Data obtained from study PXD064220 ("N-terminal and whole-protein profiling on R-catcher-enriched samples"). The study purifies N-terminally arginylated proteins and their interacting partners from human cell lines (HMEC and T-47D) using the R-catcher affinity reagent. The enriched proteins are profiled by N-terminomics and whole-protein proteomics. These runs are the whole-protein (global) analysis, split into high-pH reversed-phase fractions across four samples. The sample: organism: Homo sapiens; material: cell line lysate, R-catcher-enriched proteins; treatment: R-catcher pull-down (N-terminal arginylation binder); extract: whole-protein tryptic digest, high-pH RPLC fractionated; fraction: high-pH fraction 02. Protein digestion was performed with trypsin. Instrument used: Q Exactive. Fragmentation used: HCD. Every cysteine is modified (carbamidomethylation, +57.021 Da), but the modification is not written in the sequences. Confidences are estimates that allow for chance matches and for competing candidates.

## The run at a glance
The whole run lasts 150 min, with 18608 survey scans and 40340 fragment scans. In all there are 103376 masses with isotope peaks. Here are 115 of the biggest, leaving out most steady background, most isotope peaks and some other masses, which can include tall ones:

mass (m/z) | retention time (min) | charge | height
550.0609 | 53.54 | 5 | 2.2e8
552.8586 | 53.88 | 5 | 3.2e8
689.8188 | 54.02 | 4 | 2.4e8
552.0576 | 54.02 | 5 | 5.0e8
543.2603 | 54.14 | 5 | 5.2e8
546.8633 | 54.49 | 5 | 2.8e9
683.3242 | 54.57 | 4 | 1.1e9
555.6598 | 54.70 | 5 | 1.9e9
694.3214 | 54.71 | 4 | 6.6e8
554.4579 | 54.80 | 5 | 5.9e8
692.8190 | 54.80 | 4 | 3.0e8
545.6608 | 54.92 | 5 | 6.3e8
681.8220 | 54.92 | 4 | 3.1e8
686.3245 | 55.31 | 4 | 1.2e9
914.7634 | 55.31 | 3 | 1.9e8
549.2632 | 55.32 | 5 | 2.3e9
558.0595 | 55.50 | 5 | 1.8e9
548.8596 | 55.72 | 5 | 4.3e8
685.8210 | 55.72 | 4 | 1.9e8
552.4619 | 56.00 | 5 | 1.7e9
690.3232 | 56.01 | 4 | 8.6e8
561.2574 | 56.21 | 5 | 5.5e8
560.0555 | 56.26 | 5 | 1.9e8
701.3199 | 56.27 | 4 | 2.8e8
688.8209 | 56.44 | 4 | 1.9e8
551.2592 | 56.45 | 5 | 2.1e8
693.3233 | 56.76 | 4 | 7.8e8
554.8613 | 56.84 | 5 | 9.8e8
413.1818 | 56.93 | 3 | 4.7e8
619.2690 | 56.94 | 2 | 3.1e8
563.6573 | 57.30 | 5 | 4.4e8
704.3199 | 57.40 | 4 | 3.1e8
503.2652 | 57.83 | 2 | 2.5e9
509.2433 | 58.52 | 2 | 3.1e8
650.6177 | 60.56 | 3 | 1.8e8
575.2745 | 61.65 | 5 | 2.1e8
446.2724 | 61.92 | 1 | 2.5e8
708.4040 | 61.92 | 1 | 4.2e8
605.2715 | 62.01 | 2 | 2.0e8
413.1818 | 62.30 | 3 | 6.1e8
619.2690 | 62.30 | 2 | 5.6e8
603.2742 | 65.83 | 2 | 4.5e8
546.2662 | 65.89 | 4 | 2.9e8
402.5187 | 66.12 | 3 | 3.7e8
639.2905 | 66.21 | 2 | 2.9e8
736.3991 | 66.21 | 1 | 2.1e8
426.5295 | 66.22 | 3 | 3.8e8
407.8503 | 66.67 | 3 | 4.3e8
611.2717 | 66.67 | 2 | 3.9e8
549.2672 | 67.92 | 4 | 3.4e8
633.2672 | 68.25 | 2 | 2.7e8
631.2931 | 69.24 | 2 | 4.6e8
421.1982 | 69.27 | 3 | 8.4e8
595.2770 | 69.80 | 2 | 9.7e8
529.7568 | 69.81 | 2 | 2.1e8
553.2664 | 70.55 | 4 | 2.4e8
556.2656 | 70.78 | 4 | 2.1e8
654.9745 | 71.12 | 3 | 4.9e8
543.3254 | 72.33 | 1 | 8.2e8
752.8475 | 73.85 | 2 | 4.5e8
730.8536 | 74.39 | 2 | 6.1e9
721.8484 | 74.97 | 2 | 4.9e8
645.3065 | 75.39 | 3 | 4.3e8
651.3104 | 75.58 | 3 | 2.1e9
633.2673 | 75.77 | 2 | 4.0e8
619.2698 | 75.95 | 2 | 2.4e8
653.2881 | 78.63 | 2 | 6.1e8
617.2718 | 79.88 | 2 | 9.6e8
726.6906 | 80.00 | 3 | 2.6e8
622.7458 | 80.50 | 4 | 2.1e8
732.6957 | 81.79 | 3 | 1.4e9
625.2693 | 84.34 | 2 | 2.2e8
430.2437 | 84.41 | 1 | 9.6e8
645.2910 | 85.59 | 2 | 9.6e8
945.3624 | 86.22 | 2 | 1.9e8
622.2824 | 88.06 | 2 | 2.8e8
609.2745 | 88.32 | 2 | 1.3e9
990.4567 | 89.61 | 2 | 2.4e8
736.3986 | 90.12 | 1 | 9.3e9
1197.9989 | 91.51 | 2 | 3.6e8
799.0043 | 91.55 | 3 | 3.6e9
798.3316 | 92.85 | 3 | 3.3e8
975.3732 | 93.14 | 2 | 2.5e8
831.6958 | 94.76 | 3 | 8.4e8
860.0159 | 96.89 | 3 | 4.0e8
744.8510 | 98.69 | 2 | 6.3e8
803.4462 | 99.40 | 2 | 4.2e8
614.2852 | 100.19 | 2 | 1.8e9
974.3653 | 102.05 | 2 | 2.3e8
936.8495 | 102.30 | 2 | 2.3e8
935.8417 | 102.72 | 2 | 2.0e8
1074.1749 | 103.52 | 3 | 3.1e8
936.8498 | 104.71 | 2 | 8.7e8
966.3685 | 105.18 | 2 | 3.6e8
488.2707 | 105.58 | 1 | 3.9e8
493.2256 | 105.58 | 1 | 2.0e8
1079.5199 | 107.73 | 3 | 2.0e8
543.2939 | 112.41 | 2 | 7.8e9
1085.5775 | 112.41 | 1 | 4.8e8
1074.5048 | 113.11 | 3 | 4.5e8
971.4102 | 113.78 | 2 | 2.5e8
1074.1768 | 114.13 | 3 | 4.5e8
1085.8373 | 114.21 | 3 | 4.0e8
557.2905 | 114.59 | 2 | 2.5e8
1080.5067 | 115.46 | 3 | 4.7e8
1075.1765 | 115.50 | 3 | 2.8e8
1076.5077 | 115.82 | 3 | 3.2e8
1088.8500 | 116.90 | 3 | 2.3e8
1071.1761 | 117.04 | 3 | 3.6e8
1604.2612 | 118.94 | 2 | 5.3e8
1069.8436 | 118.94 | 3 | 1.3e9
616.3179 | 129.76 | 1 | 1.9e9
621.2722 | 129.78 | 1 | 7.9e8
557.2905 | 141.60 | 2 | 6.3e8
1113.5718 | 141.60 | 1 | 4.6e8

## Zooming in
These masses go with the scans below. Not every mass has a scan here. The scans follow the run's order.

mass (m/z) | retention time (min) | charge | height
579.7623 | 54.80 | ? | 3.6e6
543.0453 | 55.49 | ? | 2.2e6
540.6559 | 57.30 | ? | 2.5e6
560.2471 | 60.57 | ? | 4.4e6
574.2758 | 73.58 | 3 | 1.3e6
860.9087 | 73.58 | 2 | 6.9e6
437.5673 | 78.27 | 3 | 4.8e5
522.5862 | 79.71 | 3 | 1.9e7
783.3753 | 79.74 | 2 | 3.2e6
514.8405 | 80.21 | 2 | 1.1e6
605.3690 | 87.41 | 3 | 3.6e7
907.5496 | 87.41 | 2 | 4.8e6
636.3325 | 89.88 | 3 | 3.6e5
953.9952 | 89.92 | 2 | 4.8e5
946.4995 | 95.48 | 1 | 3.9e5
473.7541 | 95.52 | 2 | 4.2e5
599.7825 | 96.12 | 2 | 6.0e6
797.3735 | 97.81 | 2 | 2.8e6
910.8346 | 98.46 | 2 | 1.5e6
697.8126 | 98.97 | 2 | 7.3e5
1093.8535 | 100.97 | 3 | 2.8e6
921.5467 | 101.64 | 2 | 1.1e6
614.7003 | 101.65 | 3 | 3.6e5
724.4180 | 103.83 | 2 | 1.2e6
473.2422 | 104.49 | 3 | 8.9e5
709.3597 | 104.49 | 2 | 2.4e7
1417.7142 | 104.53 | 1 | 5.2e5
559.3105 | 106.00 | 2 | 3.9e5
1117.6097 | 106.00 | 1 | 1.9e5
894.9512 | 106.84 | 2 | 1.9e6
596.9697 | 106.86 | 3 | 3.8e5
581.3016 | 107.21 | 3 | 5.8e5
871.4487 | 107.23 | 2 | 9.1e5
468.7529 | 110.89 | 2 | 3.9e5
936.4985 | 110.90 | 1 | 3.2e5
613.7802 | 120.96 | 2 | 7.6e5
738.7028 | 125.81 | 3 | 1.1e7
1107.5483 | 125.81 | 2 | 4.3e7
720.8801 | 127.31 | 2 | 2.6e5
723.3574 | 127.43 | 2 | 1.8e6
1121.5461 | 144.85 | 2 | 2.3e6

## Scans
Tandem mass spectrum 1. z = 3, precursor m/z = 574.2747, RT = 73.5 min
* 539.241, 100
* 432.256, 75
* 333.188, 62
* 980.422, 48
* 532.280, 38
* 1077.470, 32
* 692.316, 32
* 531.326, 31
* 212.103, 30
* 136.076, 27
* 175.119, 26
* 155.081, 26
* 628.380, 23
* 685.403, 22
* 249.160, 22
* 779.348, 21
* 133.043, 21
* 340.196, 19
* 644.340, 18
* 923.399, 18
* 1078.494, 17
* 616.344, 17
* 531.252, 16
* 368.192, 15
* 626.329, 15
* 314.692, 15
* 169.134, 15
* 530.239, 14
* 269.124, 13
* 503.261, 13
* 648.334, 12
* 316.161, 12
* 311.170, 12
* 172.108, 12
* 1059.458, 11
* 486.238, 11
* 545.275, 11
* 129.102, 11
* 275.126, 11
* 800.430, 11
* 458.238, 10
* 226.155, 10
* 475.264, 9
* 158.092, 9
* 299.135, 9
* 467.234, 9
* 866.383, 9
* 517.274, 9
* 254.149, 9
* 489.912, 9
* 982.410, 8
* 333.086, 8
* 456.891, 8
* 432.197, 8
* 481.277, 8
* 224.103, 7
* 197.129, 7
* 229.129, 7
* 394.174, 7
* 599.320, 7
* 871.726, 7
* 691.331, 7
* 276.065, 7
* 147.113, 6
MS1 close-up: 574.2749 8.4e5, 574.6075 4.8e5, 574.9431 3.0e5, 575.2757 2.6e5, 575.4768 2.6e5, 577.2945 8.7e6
Possible sequences: {"LYGGPGVPGGSSCGTQAR": 0.99}
Peak identities: 133.043 C(cam) immonium, 136.076 Y immonium, 155.081 internal GP, 158.092 y1-NH3, 169.134 internal VP-CO, 175.119 y1, 197.129 internal VP, 212.103 internal GGP, 229.129 y2-NH3, 249.160 a2, 254.149 internal PGV, 269.124 internal GGPG, 299.135 internal PGGS, 311.170 internal GPGV, 458.238 y4-NH3, 475.264 y4, 517.274 a6, 530.239 y11-H2O++, 532.280 y5, 539.241 y11++, 545.275 b6, 616.344 a7, 626.329 b7-H2O, 644.340 b7, 692.316 y6, 779.348 y7, 866.383 y8, 923.399 y9, 980.422 y10, 1059.458 y11-H2O, 1077.470 y11

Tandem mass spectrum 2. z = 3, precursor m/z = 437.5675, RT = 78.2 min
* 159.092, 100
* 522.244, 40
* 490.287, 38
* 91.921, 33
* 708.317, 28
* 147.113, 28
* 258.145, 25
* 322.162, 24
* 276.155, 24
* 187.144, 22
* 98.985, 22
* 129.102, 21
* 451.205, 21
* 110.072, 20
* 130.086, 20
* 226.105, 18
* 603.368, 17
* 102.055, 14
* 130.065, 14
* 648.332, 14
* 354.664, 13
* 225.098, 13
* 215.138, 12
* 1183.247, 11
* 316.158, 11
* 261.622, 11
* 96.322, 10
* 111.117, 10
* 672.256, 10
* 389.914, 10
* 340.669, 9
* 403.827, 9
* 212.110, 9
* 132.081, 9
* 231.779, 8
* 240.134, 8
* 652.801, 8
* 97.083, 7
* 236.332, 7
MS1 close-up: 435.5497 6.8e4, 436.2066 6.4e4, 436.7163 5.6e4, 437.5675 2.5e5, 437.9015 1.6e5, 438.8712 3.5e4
Possible sequences: {"[+27.9949]-RHEAWITLEK": 0.90}
Peak identities: 102.055 E immonium, 110.072 H immonium, 129.102 y1-H2O, 130.086 y1-NH3, 147.113 y1, 159.092 W immonium, 187.144 internal IT-CO, 215.138 internal IT, 226.105 b3++, 258.145 y2-H2O, 261.622 b4++, 276.155 y2, 322.162 b2, 354.664 b5++, 451.205 b3, 490.287 y4, 522.244 b4, 603.368 y5, 708.317 b5

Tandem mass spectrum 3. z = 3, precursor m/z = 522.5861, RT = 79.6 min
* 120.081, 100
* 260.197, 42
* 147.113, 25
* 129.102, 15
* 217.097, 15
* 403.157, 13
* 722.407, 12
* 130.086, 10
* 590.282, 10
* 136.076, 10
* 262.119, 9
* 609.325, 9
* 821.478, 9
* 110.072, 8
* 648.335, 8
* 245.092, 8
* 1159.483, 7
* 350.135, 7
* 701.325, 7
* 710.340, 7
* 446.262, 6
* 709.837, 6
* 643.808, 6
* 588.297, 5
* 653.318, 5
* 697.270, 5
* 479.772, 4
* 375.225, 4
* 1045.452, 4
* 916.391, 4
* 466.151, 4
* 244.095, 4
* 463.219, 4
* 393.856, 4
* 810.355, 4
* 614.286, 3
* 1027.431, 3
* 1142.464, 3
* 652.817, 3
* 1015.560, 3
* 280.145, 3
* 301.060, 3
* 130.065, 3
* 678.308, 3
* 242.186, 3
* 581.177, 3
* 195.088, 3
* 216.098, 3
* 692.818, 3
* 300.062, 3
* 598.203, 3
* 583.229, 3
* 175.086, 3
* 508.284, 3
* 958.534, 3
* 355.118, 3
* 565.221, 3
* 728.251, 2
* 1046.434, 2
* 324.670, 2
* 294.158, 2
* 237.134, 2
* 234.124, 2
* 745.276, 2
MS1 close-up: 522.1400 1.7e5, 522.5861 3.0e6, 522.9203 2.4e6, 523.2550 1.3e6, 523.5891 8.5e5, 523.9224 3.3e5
Possible sequences: {"FNECGHVLYADIK": 0.99}
Peak identities: 110.072 H immonium, 120.081 F immonium, 129.102 y1-H2O, 130.086 y1-NH3, 136.076 Y immonium, 147.113 y1, 195.088 internal GH, 216.098 internal NE-CO, 234.124 a2, 237.134 internal HV, 242.186 y2-H2O, 244.095 internal NE, 245.092 b2-NH3, 260.197 y2, 262.119 b2, 294.158 internal GHV, 350.135 internal YAD, 355.118 internal CGH, 375.225 y3, 446.262 y4, 463.219 internal LYAD, 479.772 y8++, 508.284 y9++, 588.297 y10++, 609.325 y5, 643.808 y11-H2O++, 652.817 y11++, 653.318 y11++ iso1, 701.325 b12-H2O++, 709.837 y12++, 710.340 y12++ iso1, 722.407 y6, 728.251 b6-NH3, 745.276 b6, 821.478 y7, 958.534 y8, 1015.560 y9

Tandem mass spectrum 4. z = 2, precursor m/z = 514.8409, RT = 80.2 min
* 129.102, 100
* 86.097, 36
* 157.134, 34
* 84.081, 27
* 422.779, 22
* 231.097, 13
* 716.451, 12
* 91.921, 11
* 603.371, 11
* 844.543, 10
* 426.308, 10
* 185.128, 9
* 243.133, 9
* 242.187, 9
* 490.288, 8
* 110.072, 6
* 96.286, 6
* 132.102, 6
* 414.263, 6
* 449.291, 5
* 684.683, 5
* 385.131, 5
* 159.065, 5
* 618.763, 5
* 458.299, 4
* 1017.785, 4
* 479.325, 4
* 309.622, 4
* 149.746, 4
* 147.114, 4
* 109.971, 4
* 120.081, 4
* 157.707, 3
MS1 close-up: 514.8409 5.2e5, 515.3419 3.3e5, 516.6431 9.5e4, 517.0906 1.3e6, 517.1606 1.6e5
Possible sequences: {"ALKLLKTEL": 0.99}
Peak identities: 84.081 K-NH3 immonium, 86.097 L/I immonium, 132.102 y1, 157.134 a2, 185.128 b2, 231.097 internal TE, 242.187 internal LK, 243.133 y2-H2O, 414.263 y7-NH3++, 422.779 y7++, 426.308 b4, 449.291 b8++, 479.325 y8++, 490.288 y4, 603.371 y5, 716.451 y6, 844.543 y7

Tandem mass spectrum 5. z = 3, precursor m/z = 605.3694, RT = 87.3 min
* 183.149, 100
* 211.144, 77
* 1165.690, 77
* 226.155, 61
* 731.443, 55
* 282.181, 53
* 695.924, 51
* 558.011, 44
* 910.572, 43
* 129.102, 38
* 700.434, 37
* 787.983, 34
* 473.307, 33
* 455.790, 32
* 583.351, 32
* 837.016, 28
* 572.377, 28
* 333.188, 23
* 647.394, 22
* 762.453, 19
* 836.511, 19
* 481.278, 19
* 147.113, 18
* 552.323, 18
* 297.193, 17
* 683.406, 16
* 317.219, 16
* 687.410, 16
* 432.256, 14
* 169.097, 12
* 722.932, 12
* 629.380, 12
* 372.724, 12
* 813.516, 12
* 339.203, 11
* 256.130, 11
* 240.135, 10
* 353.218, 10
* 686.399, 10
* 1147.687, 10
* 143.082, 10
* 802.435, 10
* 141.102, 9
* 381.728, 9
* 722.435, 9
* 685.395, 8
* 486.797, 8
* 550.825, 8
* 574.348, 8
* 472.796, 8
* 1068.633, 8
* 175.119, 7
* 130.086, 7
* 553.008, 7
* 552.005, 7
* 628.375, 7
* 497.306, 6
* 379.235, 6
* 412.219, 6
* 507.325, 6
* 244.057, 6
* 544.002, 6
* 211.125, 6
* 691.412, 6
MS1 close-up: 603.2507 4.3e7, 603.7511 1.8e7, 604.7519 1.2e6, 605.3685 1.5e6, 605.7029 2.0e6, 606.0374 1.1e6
Possible sequences: {"AAPLAPKPGTPLQVGVGLK": 0.99}
Peak identities: 129.102 y1-H2O, 130.086 y1-NH3, 141.102 internal AP-CO, 143.082 b2, 147.113 y1, 169.097 internal AP, 183.149 internal PL-CO, 211.144 internal PL, 226.155 internal PK, 240.135 b3, 256.130 internal PGT, 282.181 internal APL, 297.193 internal APK, 317.219 y3, 339.203 internal PLQ, 353.218 b4, 379.235 internal PLAP, 455.790 y9++, 473.307 y5, 481.278 internal PKPGT, 497.306 y10-H2O++, 507.325 internal PLAPK, 558.011 y17+++, 572.377 y6, 574.348 y12-H2O++, 583.351 y12++, 647.394 y13++, 683.406 y7-NH3, 687.410 y14-NH3++, 695.924 y14++, 700.434 y7, 722.435 y15-H2O++, 722.932 y15-NH3++, 731.443 y15++, 787.983 y16++, 813.516 y8, 836.511 y17++, 837.016 y17++ iso1, 910.572 y9, 1068.633 y11, 1147.687 y12-H2O, 1165.690 y12

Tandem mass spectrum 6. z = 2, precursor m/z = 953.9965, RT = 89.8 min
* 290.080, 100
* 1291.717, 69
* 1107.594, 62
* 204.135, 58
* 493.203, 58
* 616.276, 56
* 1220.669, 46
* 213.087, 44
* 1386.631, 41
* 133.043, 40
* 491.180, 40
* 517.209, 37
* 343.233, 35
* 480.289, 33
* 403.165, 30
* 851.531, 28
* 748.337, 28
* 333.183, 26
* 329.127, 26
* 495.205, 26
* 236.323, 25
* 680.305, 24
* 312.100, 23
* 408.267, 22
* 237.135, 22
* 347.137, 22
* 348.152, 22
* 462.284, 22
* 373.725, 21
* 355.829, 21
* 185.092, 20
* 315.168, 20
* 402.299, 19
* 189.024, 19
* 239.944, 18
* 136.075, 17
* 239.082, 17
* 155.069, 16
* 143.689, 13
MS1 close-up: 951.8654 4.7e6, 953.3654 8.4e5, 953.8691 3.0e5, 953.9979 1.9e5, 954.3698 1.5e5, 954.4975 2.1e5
Possible sequences: {"[+27.9949]-NM[+15.9949]INVALNNGTLQHPVK": 0.90}
Peak identities: 290.080 b2, 343.233 y3, 403.165 b3, 462.284 y4-H2O, 480.289 y4, 517.209 b4, 616.276 b5, 1107.594 y10, 1220.669 y11, 1291.717 y12

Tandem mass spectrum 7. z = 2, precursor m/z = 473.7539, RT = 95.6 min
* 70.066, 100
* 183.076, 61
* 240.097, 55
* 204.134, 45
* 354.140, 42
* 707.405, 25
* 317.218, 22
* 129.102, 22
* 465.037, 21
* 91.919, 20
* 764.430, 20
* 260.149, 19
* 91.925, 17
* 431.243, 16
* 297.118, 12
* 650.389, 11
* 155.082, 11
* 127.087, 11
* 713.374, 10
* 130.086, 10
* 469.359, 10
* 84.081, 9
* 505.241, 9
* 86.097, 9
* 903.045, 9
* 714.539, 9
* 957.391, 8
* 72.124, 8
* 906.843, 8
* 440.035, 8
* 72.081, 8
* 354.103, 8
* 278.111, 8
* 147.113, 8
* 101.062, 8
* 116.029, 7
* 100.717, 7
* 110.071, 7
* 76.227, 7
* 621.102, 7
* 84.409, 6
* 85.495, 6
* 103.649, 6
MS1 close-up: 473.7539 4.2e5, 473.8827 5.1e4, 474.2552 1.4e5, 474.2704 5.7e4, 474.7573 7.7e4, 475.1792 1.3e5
Possible sequences: {"[+27.9949]-GPGGGYLLGK": 0.90}
Peak identities: 70.066 P immonium, 84.081 K-NH3 immonium, 86.097 L/I immonium, 129.102 y1-H2O, 130.086 y1-NH3, 147.113 y1, 155.082 a2, 183.076 b2, 204.134 y2, 240.097 b3, 278.111 internal GGY, 297.118 b4, 317.218 y3, 354.140 b5, 431.243 y9++, 650.389 y6, 707.405 y7, 764.430 y8

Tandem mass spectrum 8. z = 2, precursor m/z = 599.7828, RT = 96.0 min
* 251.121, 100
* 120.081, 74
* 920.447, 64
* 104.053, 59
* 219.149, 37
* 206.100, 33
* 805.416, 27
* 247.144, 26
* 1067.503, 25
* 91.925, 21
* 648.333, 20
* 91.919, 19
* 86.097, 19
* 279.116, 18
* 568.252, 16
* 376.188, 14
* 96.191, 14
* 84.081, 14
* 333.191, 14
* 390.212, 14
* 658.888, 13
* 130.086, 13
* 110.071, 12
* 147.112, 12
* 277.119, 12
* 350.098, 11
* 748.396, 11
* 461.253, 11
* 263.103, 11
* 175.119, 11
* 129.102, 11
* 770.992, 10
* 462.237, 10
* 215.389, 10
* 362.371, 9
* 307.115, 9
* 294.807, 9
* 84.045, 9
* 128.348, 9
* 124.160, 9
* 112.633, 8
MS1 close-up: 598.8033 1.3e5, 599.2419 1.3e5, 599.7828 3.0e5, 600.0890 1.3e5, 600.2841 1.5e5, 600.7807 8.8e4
Possible sequences: {"MFDGSSIAGWK": 0.99}
Peak identities: 84.081 K-NH3 immonium, 86.097 L/I immonium, 104.053 M immonium, 120.081 F immonium, 129.102 y1-H2O, 130.086 y1-NH3, 147.112 y1, 251.121 a2, 263.103 internal FD, 279.116 b2, 333.191 y2, 390.212 y3, 461.253 y4, 748.396 y7, 805.416 y8, 920.447 y9, 1067.503 y10

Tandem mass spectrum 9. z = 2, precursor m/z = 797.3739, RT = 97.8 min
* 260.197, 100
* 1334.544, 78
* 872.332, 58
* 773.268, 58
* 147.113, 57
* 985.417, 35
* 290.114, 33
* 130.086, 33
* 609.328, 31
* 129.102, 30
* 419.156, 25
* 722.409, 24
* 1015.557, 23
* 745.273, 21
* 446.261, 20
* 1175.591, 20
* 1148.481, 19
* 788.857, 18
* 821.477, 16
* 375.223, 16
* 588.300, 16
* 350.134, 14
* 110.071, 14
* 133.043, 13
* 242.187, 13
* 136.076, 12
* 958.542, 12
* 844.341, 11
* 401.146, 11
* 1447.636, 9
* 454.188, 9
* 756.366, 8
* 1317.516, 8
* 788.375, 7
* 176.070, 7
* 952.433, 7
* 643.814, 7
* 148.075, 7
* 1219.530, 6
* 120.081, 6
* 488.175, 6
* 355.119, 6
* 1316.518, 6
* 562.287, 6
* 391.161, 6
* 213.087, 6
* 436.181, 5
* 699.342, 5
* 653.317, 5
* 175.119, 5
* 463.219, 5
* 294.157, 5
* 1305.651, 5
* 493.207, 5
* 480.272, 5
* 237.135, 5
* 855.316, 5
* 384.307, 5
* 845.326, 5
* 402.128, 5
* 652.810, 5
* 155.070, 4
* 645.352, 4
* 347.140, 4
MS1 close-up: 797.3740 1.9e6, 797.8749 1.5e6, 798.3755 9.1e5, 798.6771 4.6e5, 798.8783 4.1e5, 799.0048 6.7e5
Against scan 3, this peptide measures about 28.00 Da heavier. The peaks in common include scan 3's y4, y5, y6, y7, y8, y9, y10++ and y11++. Shifted by that mass: that scan's b2 to 290.114, b6 to 773.268.
Possible sequences: {"[+27.9949]-FNECGHVLYADIK": 0.80, "something unlisted": 0.20}
Peak identities: 110.071 H immonium, 120.081 F immonium, 129.102 y1-H2O, 130.086 y1-NH3, 133.043 C(cam) immonium, 136.076 Y immonium, 147.113 y1, 148.075 a1, 176.070 b1, 237.135 internal HV, 242.187 y2-H2O, 260.197 y2, 290.114 b2, 294.157 internal GHV, 350.134 internal YAD, 355.119 internal CGH, 375.223 y3, 391.161 a3, 401.146 b3-H2O, 402.128 b3-NH3, 419.156 b3, 446.261 y4, 454.188 internal CGHV, 463.219 internal LYAD, 493.207 b8++, 588.300 y10++, 609.328 y5, 643.814 y11-H2O++, 652.810 y11++, 653.317 y11++ iso1, 722.409 y6, 745.273 a6, 773.268 b6, 788.375 prec-H2O++, 788.857 prec-NH3++, 821.477 y7, 844.341 a7, 855.316 b7-NH3, 872.332 b7, 958.542 y8, 985.417 b8, 1015.557 y9, 1148.481 b9, 1175.591 y10, 1219.530 b10, 1316.518 b11-H2O, 1317.516 b11-NH3, 1334.544 b11, 1447.636 b12

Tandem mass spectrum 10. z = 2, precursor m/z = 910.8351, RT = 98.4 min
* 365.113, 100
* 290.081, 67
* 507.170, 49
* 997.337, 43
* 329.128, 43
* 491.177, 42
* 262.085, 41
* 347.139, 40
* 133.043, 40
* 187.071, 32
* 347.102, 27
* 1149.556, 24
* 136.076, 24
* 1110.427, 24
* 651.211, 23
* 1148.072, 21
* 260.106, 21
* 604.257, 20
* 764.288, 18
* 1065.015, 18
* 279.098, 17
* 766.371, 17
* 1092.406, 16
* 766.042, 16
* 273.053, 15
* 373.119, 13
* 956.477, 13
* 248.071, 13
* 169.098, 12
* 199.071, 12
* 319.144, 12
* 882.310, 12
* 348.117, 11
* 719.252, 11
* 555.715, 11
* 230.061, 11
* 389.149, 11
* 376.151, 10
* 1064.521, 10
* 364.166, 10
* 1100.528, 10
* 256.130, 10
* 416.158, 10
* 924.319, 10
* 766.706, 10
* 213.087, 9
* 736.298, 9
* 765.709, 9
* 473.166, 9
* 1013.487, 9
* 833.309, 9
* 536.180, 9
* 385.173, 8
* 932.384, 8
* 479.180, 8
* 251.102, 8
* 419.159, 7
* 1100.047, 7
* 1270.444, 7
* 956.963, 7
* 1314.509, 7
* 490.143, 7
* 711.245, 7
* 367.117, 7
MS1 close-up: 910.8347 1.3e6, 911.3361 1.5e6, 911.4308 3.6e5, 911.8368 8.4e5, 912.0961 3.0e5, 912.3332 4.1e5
Possible sequences: {"CSVCPDYDLCSVCEG": 0.99}
Peak identities: 133.043 a1, 136.076 Y immonium, 187.071 y2-H2O, 213.087 internal PD, 230.061 b2-H2O, 248.071 b2, 251.102 internal DY-CO, 260.106 internal VC, 262.085 internal CE-CO, 279.098 internal DY, 290.081 internal CE, 319.144 a3, 329.128 b3-H2O, 347.102 y3-H2O, 347.139 b3, 365.113 y3, 373.119 internal CPD, 376.151 internal PDY, 389.149 internal DLC, 491.177 internal PDYD, 507.170 b4, 536.180 internal CPDY, 711.245 y6, 719.252 b6, 764.288 internal PDYDLC, 882.310 b7, 997.337 b8, 1092.406 b9-H2O, 1110.427 b9, 1270.444 b10, 1314.509 y11

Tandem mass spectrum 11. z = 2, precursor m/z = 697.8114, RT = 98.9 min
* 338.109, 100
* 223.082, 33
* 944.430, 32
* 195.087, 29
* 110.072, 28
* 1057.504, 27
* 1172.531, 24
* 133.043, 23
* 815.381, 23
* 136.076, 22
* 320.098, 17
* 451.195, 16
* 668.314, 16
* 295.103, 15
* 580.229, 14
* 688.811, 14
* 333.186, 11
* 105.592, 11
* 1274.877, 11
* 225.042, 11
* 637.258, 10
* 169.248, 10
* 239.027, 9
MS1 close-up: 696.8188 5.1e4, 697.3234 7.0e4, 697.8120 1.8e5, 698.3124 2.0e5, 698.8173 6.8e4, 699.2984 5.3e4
Possible sequences: {"[+27.9949]-GHDLEFCLYGR": 0.90}
Peak identities: 110.072 H immonium, 133.043 C(cam) immonium, 136.076 Y immonium, 195.087 a2, 223.082 b2, 320.098 b3-H2O, 338.109 b3, 451.195 b4, 580.229 b5, 668.314 y5, 688.811 prec-H2O++, 815.381 y6, 944.430 y7, 1057.504 y8, 1172.531 y9

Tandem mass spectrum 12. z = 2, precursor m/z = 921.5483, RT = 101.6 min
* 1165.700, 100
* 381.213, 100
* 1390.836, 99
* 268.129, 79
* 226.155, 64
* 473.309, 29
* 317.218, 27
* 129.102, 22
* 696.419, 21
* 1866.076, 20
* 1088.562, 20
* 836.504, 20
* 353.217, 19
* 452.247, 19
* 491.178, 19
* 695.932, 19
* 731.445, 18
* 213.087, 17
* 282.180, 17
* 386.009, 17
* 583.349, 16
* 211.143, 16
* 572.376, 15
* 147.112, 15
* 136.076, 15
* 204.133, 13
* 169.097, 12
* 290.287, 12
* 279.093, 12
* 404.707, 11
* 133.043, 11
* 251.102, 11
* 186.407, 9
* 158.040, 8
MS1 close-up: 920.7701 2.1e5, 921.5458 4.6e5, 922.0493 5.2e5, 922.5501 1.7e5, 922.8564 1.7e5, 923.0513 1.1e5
Relative to scan 5, the neutral mass is about 28.00 Da heavier. The peaks in common include that scan's y3, y5, y6, y12, y12++, y14++, y15++ and y17++. Shifted by that mass: that scan's b3 to 268.129, b4 to 381.213.
Possible sequences: {"[+27.9949]-AAPLAPKPGTPLQVGVGLK": 0.90}
Peak identities: 129.102 y1-H2O, 147.112 y1, 169.097 internal AP, 211.143 internal PL, 226.155 internal PK, 268.129 b3, 282.180 internal APL, 317.218 y3, 353.217 a4, 381.213 b4, 452.247 b5, 473.309 y5, 572.376 y6, 583.349 y12++, 695.932 y14++, 731.445 y15++, 836.504 y17++, 1165.700 y12, 1390.836 y14

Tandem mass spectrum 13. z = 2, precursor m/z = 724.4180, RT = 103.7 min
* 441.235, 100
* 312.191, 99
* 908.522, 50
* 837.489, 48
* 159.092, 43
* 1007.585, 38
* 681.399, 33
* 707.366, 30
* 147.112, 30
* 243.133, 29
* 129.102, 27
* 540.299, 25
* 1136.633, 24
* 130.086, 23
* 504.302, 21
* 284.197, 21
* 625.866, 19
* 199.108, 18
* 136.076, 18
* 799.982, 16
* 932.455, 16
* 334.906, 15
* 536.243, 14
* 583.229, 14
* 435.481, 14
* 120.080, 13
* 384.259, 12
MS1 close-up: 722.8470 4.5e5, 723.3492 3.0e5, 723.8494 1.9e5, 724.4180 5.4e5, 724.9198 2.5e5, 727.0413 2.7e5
Possible sequences: {"[+27.9949]-AVLEVAGVHNVLAK": 0.90}
Peak identities: 129.102 y1-H2O, 130.086 y1-NH3, 147.112 y1, 199.108 b2, 243.133 internal LE, 284.197 a3, 312.191 b3, 441.235 b4, 504.302 y10++, 540.299 b5, 681.399 y6, 837.489 y8, 908.522 y9, 1007.585 y10, 1136.633 y11

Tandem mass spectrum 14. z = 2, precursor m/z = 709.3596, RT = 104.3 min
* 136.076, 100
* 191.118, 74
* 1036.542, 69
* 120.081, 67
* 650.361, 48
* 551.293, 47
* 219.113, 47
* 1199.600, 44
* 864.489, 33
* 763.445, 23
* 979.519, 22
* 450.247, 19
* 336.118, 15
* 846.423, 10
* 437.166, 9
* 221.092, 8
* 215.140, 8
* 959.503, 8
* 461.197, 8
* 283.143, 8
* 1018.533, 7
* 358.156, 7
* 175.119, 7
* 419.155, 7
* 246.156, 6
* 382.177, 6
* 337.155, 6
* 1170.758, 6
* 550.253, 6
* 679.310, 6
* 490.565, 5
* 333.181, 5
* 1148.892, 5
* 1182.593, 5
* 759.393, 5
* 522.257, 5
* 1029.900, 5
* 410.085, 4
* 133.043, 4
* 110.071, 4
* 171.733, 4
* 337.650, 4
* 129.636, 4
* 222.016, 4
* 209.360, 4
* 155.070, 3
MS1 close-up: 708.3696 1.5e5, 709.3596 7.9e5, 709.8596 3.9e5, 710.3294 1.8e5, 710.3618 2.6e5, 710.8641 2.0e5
Possible sequences: {"AFYGDTLVTGFAR": 0.99}
Peak identities: 120.081 F immonium, 136.076 Y immonium, 175.119 y1, 191.118 a2, 215.140 internal TL, 219.113 b2, 221.092 internal YG, 246.156 y2, 336.118 internal YGD, 382.177 b3, 437.166 internal YGDT, 450.247 y4, 551.293 y5, 650.361 y6, 763.445 y7, 864.489 y8, 979.519 y9, 1018.533 y10-H2O, 1036.542 y10, 1199.600 y11

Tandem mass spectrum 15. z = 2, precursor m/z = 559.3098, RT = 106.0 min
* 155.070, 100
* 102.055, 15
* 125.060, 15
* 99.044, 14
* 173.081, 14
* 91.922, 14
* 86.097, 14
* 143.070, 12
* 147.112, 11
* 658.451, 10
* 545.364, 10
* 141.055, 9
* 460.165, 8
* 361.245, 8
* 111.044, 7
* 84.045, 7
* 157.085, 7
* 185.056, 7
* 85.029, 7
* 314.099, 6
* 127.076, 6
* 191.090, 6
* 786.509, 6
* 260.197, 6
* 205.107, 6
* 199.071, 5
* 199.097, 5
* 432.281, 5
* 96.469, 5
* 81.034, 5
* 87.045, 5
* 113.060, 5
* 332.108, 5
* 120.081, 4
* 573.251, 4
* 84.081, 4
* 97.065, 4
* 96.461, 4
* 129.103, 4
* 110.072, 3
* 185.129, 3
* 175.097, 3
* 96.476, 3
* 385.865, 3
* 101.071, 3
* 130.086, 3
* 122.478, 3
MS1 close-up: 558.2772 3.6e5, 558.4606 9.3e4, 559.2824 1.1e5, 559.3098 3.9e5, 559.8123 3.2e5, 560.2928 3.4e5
Possible sequences: {"[+27.9949]-SSEQILATLK": 0.90}
Peak identities: 84.045 E-H2O immonium, 84.081 K-NH3 immonium, 86.097 L/I immonium, 101.071 Q immonium, 102.055 E immonium, 129.103 y1-H2O, 130.086 y1-NH3, 147.112 y1, 185.056 b2-H2O, 260.197 y2, 314.099 b3-H2O, 332.108 b3, 361.245 y3, 432.281 y4, 460.165 b4, 545.364 y5, 573.251 b5, 658.451 y6, 786.509 y7

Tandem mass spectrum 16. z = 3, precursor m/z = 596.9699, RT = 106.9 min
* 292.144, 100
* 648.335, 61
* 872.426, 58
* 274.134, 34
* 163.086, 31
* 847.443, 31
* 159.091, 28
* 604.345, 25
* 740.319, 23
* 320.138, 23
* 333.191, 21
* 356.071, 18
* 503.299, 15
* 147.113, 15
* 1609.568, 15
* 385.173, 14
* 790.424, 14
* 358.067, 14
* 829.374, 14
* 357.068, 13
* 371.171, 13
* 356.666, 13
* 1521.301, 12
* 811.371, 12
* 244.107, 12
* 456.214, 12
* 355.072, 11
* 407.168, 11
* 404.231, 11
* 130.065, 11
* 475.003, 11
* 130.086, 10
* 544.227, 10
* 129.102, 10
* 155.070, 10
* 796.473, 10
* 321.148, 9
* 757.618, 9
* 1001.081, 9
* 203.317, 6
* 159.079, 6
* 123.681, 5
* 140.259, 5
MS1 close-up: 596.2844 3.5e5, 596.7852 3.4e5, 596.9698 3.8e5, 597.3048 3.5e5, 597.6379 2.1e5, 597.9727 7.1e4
Possible sequences: {"APATDGSGTALGWTVAWK": 0.99}
Peak identities: 129.102 y1-H2O, 130.086 y1-NH3, 147.113 y1, 159.091 W immonium, 333.191 y2, 385.173 internal PATD, 404.231 y3, 456.214 b5, 503.299 y4, 604.345 y5, 740.319 b9-H2O, 790.424 y6, 811.371 b10-H2O, 829.374 b10, 847.443 y7

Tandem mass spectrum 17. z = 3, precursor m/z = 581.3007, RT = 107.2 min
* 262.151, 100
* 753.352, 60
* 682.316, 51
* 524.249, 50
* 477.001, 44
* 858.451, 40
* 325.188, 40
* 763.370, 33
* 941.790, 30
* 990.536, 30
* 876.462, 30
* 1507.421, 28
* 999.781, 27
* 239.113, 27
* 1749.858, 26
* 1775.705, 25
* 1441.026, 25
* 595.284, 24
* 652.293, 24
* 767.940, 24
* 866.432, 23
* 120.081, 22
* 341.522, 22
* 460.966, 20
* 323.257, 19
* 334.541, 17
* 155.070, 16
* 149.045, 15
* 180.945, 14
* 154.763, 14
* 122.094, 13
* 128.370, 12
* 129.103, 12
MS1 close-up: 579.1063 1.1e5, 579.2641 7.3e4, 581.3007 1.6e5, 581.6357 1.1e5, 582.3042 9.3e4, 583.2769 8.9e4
Possible sequences: {"[-17.0265]-QAGIATHTLIASAFDSR": 0.90}
Peak identities: 120.081 F immonium, 239.113 internal TH, 262.151 y2, 524.249 y4, 595.284 y5, 682.316 y6, 753.352 y7, 763.370 b8, 858.451 b9-H2O, 866.432 y8, 876.462 b9

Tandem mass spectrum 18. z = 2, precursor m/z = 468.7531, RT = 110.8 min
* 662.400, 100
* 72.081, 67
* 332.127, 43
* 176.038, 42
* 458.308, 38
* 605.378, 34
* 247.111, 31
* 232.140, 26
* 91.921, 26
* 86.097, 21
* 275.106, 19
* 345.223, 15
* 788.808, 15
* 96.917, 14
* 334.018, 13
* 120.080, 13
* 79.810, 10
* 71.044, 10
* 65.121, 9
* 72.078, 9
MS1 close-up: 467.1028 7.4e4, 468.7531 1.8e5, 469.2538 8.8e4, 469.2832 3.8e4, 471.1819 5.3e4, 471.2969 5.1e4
Possible sequences: {"[+27.9949]-M[+15.9949]VGFIIGR": 0.90}
Peak identities: 72.081 V immonium, 86.097 L/I immonium, 120.080 F immonium, 176.038 b1, 232.140 y2, 247.111 a2, 275.106 b2, 332.127 b3, 345.223 y3, 458.308 y4, 605.378 y5, 662.400 y6

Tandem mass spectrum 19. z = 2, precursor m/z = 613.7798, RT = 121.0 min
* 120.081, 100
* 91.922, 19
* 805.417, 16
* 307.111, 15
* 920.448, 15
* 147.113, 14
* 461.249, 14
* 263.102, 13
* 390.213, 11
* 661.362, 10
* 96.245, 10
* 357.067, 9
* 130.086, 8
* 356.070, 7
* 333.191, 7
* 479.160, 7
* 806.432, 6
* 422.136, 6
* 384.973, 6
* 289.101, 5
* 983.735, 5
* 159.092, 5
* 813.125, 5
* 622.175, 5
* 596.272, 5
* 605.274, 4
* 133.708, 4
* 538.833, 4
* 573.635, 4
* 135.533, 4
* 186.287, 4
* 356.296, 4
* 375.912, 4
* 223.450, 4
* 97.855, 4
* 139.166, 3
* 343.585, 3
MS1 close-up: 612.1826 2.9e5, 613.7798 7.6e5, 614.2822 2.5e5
Against scan 8, the neutral mass is about 27.99 Da heavier. Shared peaks include that scan's y1, y2, y3, y4, y8 and y9. Shifted by that mass: that scan's b2 to 307.111.
Possible sequences: {"[+27.9949]-MFDGSSIAGWK": 0.80, "something unlisted": 0.20}
Peak identities: 120.081 F immonium, 130.086 y1-NH3, 147.113 y1, 159.092 W immonium, 263.102 internal FD, 289.101 b2-H2O, 307.111 b2, 333.191 y2, 390.213 y3, 422.136 b3, 461.249 y4, 479.160 b4, 661.362 y6, 805.417 y8, 920.448 y9

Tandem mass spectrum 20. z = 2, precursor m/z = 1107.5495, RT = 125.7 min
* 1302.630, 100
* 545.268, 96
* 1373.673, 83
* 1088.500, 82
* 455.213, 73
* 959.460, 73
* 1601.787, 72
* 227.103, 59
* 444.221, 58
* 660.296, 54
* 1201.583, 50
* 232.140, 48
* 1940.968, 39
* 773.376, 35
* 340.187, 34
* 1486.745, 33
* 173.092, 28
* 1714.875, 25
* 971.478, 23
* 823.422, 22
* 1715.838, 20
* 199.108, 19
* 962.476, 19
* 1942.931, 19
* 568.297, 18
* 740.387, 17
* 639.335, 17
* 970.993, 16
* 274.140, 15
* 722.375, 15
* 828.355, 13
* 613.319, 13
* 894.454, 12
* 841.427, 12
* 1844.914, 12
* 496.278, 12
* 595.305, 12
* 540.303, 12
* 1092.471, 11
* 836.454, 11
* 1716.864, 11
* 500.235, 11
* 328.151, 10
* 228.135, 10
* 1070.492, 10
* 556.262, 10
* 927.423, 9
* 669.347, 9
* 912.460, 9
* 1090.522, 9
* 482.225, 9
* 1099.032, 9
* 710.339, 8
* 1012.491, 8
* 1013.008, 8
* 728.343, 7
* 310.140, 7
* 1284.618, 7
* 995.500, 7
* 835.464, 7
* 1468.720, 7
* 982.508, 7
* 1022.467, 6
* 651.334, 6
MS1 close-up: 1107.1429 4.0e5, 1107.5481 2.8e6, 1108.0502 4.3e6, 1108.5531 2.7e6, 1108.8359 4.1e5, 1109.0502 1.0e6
Possible sequences: {"TATPEIDLATLEWIDTPDGR": 0.99}
Peak identities: 173.092 b2, 199.108 internal TP, 227.103 internal PE, 232.140 y2, 274.140 b3, 310.140 internal TPE-H2O, 328.151 internal TPE, 340.187 internal PEI, 444.221 y4, 455.213 internal PEID, 482.225 b5-H2O, 500.235 b5, 545.268 y5, 568.297 internal PEIDL, 595.305 b6-H2O, 613.319 b6, 639.335 internal PEIDLA, 660.296 y6, 710.339 b7-H2O, 728.343 b7, 773.376 y7, 823.422 b8-H2O, 841.427 b8, 894.454 b9-H2O, 912.460 b9, 959.460 y8, 962.476 y17-NH3++, 970.993 y17++, 995.500 b10-H2O, 1012.491 y18-H2O++, 1070.492 y9-H2O, 1088.500 y9, 1099.032 prec-NH3++, 1201.583 y10, 1284.618 y11-H2O, 1302.630 y11, 1373.673 y12, 1486.745 y13, 1601.787 y14, 1714.875 y15, 1940.968 y17

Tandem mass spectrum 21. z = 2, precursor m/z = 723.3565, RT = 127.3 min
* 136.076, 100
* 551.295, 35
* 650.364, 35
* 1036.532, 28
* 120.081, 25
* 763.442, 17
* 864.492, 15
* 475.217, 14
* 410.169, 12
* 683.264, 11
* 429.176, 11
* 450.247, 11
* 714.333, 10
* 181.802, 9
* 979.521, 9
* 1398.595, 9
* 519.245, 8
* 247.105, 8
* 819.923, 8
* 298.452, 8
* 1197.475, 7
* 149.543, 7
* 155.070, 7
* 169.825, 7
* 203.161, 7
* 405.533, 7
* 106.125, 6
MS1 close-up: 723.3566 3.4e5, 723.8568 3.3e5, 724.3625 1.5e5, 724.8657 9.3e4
Compared with scan 14, this peptide measures about 27.99 Da heavier. Recurring here: that scan's y4, y5, y6, y7, y8, y9 and y10. Shifted by that mass: scan 14's b2 to 247.105, b3 to 410.169.
Possible sequences: {"[+27.9949]-AFYGDTLVTGFAR": 0.90}
Peak identities: 120.081 F immonium, 136.076 Y immonium, 247.105 b2, 410.169 b3, 450.247 y4, 551.295 y5, 650.364 y6, 683.264 b6, 763.442 y7, 864.492 y8, 979.521 y9, 1036.532 y10

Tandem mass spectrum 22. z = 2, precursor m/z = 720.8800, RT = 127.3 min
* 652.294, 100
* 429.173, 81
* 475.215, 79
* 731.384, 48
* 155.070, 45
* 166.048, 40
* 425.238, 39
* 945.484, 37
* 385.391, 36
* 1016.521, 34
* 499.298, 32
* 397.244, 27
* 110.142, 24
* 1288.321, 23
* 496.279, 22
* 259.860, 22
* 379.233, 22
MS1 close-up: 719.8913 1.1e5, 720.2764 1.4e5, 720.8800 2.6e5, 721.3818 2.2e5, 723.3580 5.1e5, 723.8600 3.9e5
Possible sequences: {"[-17.0265]-QLSIADVMTPGGIR": 0.90}
Peak identities: 397.244 a4, 425.238 b4, 496.279 b5, 499.298 y5, 731.384 y7, 945.484 y9, 1016.521 y10

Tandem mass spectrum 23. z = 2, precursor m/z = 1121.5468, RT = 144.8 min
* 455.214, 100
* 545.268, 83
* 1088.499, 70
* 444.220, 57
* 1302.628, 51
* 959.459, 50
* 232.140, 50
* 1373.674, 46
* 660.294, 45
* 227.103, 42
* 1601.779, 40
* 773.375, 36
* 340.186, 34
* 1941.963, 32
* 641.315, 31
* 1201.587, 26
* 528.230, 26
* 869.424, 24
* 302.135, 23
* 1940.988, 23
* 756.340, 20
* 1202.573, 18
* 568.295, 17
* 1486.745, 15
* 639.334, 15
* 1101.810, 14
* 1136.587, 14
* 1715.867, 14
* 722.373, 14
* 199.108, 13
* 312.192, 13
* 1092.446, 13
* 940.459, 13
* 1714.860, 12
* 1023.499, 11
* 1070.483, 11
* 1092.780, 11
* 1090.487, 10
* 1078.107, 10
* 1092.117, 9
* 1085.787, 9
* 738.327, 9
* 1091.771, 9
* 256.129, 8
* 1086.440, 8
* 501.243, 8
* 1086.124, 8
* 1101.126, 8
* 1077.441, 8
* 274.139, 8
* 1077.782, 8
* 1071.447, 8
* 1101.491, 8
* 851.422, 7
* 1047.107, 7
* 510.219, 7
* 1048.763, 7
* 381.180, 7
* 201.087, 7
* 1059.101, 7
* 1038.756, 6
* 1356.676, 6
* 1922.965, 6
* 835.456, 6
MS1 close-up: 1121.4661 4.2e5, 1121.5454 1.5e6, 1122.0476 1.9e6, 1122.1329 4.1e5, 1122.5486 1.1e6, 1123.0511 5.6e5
Against scan 20, the neutral mass is about 27.99 Da heavier. Recurring here: that scan's y8, y9, y10, y11, y12, y13, y14 and y15. Moved by the same mass: that scan's b2 to 201.087, b3 to 302.135, b5 to 528.230, b6 to 641.315, b7 to 756.340.
Possible sequences: {"[+27.9949]-TATPEIDLATLEWIDTPDGR": 0.60, "T[+27.9949]ATPEIDLATLEWIDTPDGR": 0.05, "something unlisted": 0.35}
Positional isomers that this scan does not fully resolve.
Peak identities (best match): 199.108 internal TP, 201.087 b2, 227.103 internal PE, 232.140 y2, 274.139 a3, 302.135 b3, 340.186 internal PEI, 381.180 b4-H2O, 444.220 y4, 455.214 internal PEID, 510.219 b5-H2O, 528.230 b5, 545.268 y5, 568.295 internal PEIDL, 639.334 internal PEIDLA, 641.315 b6, 660.294 y6, 738.327 b7-H2O, 756.340 b7, 773.375 y7, 851.422 b8-H2O, 869.424 b8, 940.459 b9, 959.459 y8, 1023.499 b10-H2O, 1070.483 y9-H2O, 1088.499 y9, 1136.587 b11-H2O, 1201.587 y10, 1302.628 y11, 1373.674 y12, 1486.745 y13, 1601.779 y14, 1714.860 y15, 1715.867 y15 iso1, 1922.965 y17-H2O

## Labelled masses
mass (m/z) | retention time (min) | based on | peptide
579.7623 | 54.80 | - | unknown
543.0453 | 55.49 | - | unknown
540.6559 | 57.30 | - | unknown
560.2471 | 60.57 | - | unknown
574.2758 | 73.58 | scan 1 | LYGGPGVPGGSSCGTQAR
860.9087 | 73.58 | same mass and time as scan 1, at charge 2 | LYGGPGVPGGSSCGTQAR
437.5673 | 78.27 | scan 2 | [+27.9949]-RHEAWITLEK
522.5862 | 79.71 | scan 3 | FNECGHVLYADIK
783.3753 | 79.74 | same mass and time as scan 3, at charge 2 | FNECGHVLYADIK
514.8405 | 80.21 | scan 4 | ALKLLKTEL
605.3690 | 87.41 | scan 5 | AAPLAPKPGTPLQVGVGLK
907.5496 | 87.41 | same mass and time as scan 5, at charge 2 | AAPLAPKPGTPLQVGVGLK
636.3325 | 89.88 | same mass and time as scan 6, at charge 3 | [+27.9949]-NM[+15.9949]INVALNNGTLQHPVK
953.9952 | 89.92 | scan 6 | [+27.9949]-NM[+15.9949]INVALNNGTLQHPVK
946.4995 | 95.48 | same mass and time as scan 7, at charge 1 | [+27.9949]-GPGGGYLLGK
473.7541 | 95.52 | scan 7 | [+27.9949]-GPGGGYLLGK
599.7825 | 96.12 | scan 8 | MFDGSSIAGWK
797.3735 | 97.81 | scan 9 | [+27.9949]-FNECGHVLYADIK (uncertain)
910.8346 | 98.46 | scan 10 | CSVCPDYDLCSVCEG
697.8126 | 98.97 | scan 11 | [+27.9949]-GHDLEFCLYGR
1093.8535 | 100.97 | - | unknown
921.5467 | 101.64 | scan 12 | [+27.9949]-AAPLAPKPGTPLQVGVGLK
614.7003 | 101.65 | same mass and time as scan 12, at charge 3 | [+27.9949]-AAPLAPKPGTPLQVGVGLK
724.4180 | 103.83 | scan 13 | [+27.9949]-AVLEVAGVHNVLAK
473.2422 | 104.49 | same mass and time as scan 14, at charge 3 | AFYGDTLVTGFAR
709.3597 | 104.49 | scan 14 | AFYGDTLVTGFAR
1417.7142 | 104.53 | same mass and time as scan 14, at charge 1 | AFYGDTLVTGFAR
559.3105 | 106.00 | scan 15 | [+27.9949]-SSEQILATLK
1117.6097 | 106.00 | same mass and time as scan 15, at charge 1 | [+27.9949]-SSEQILATLK
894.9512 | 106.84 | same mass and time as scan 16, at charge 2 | APATDGSGTALGWTVAWK
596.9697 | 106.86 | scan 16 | APATDGSGTALGWTVAWK
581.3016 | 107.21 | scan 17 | [-17.0265]-QAGIATHTLIASAFDSR
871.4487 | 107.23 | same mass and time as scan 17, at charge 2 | [-17.0265]-QAGIATHTLIASAFDSR
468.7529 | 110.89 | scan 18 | [+27.9949]-M[+15.9949]VGFIIGR
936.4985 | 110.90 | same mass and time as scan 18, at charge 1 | [+27.9949]-M[+15.9949]VGFIIGR
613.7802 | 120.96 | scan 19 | [+27.9949]-MFDGSSIAGWK (uncertain)
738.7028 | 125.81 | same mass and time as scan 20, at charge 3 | TATPEIDLATLEWIDTPDGR
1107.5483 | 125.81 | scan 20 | TATPEIDLATLEWIDTPDGR
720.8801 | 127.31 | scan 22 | [-17.0265]-QLSIADVMTPGGIR
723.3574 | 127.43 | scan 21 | [+27.9949]-AFYGDTLVTGFAR
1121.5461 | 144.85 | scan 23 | [+27.9949]-TATPEIDLATLEWIDTPDGR (uncertain)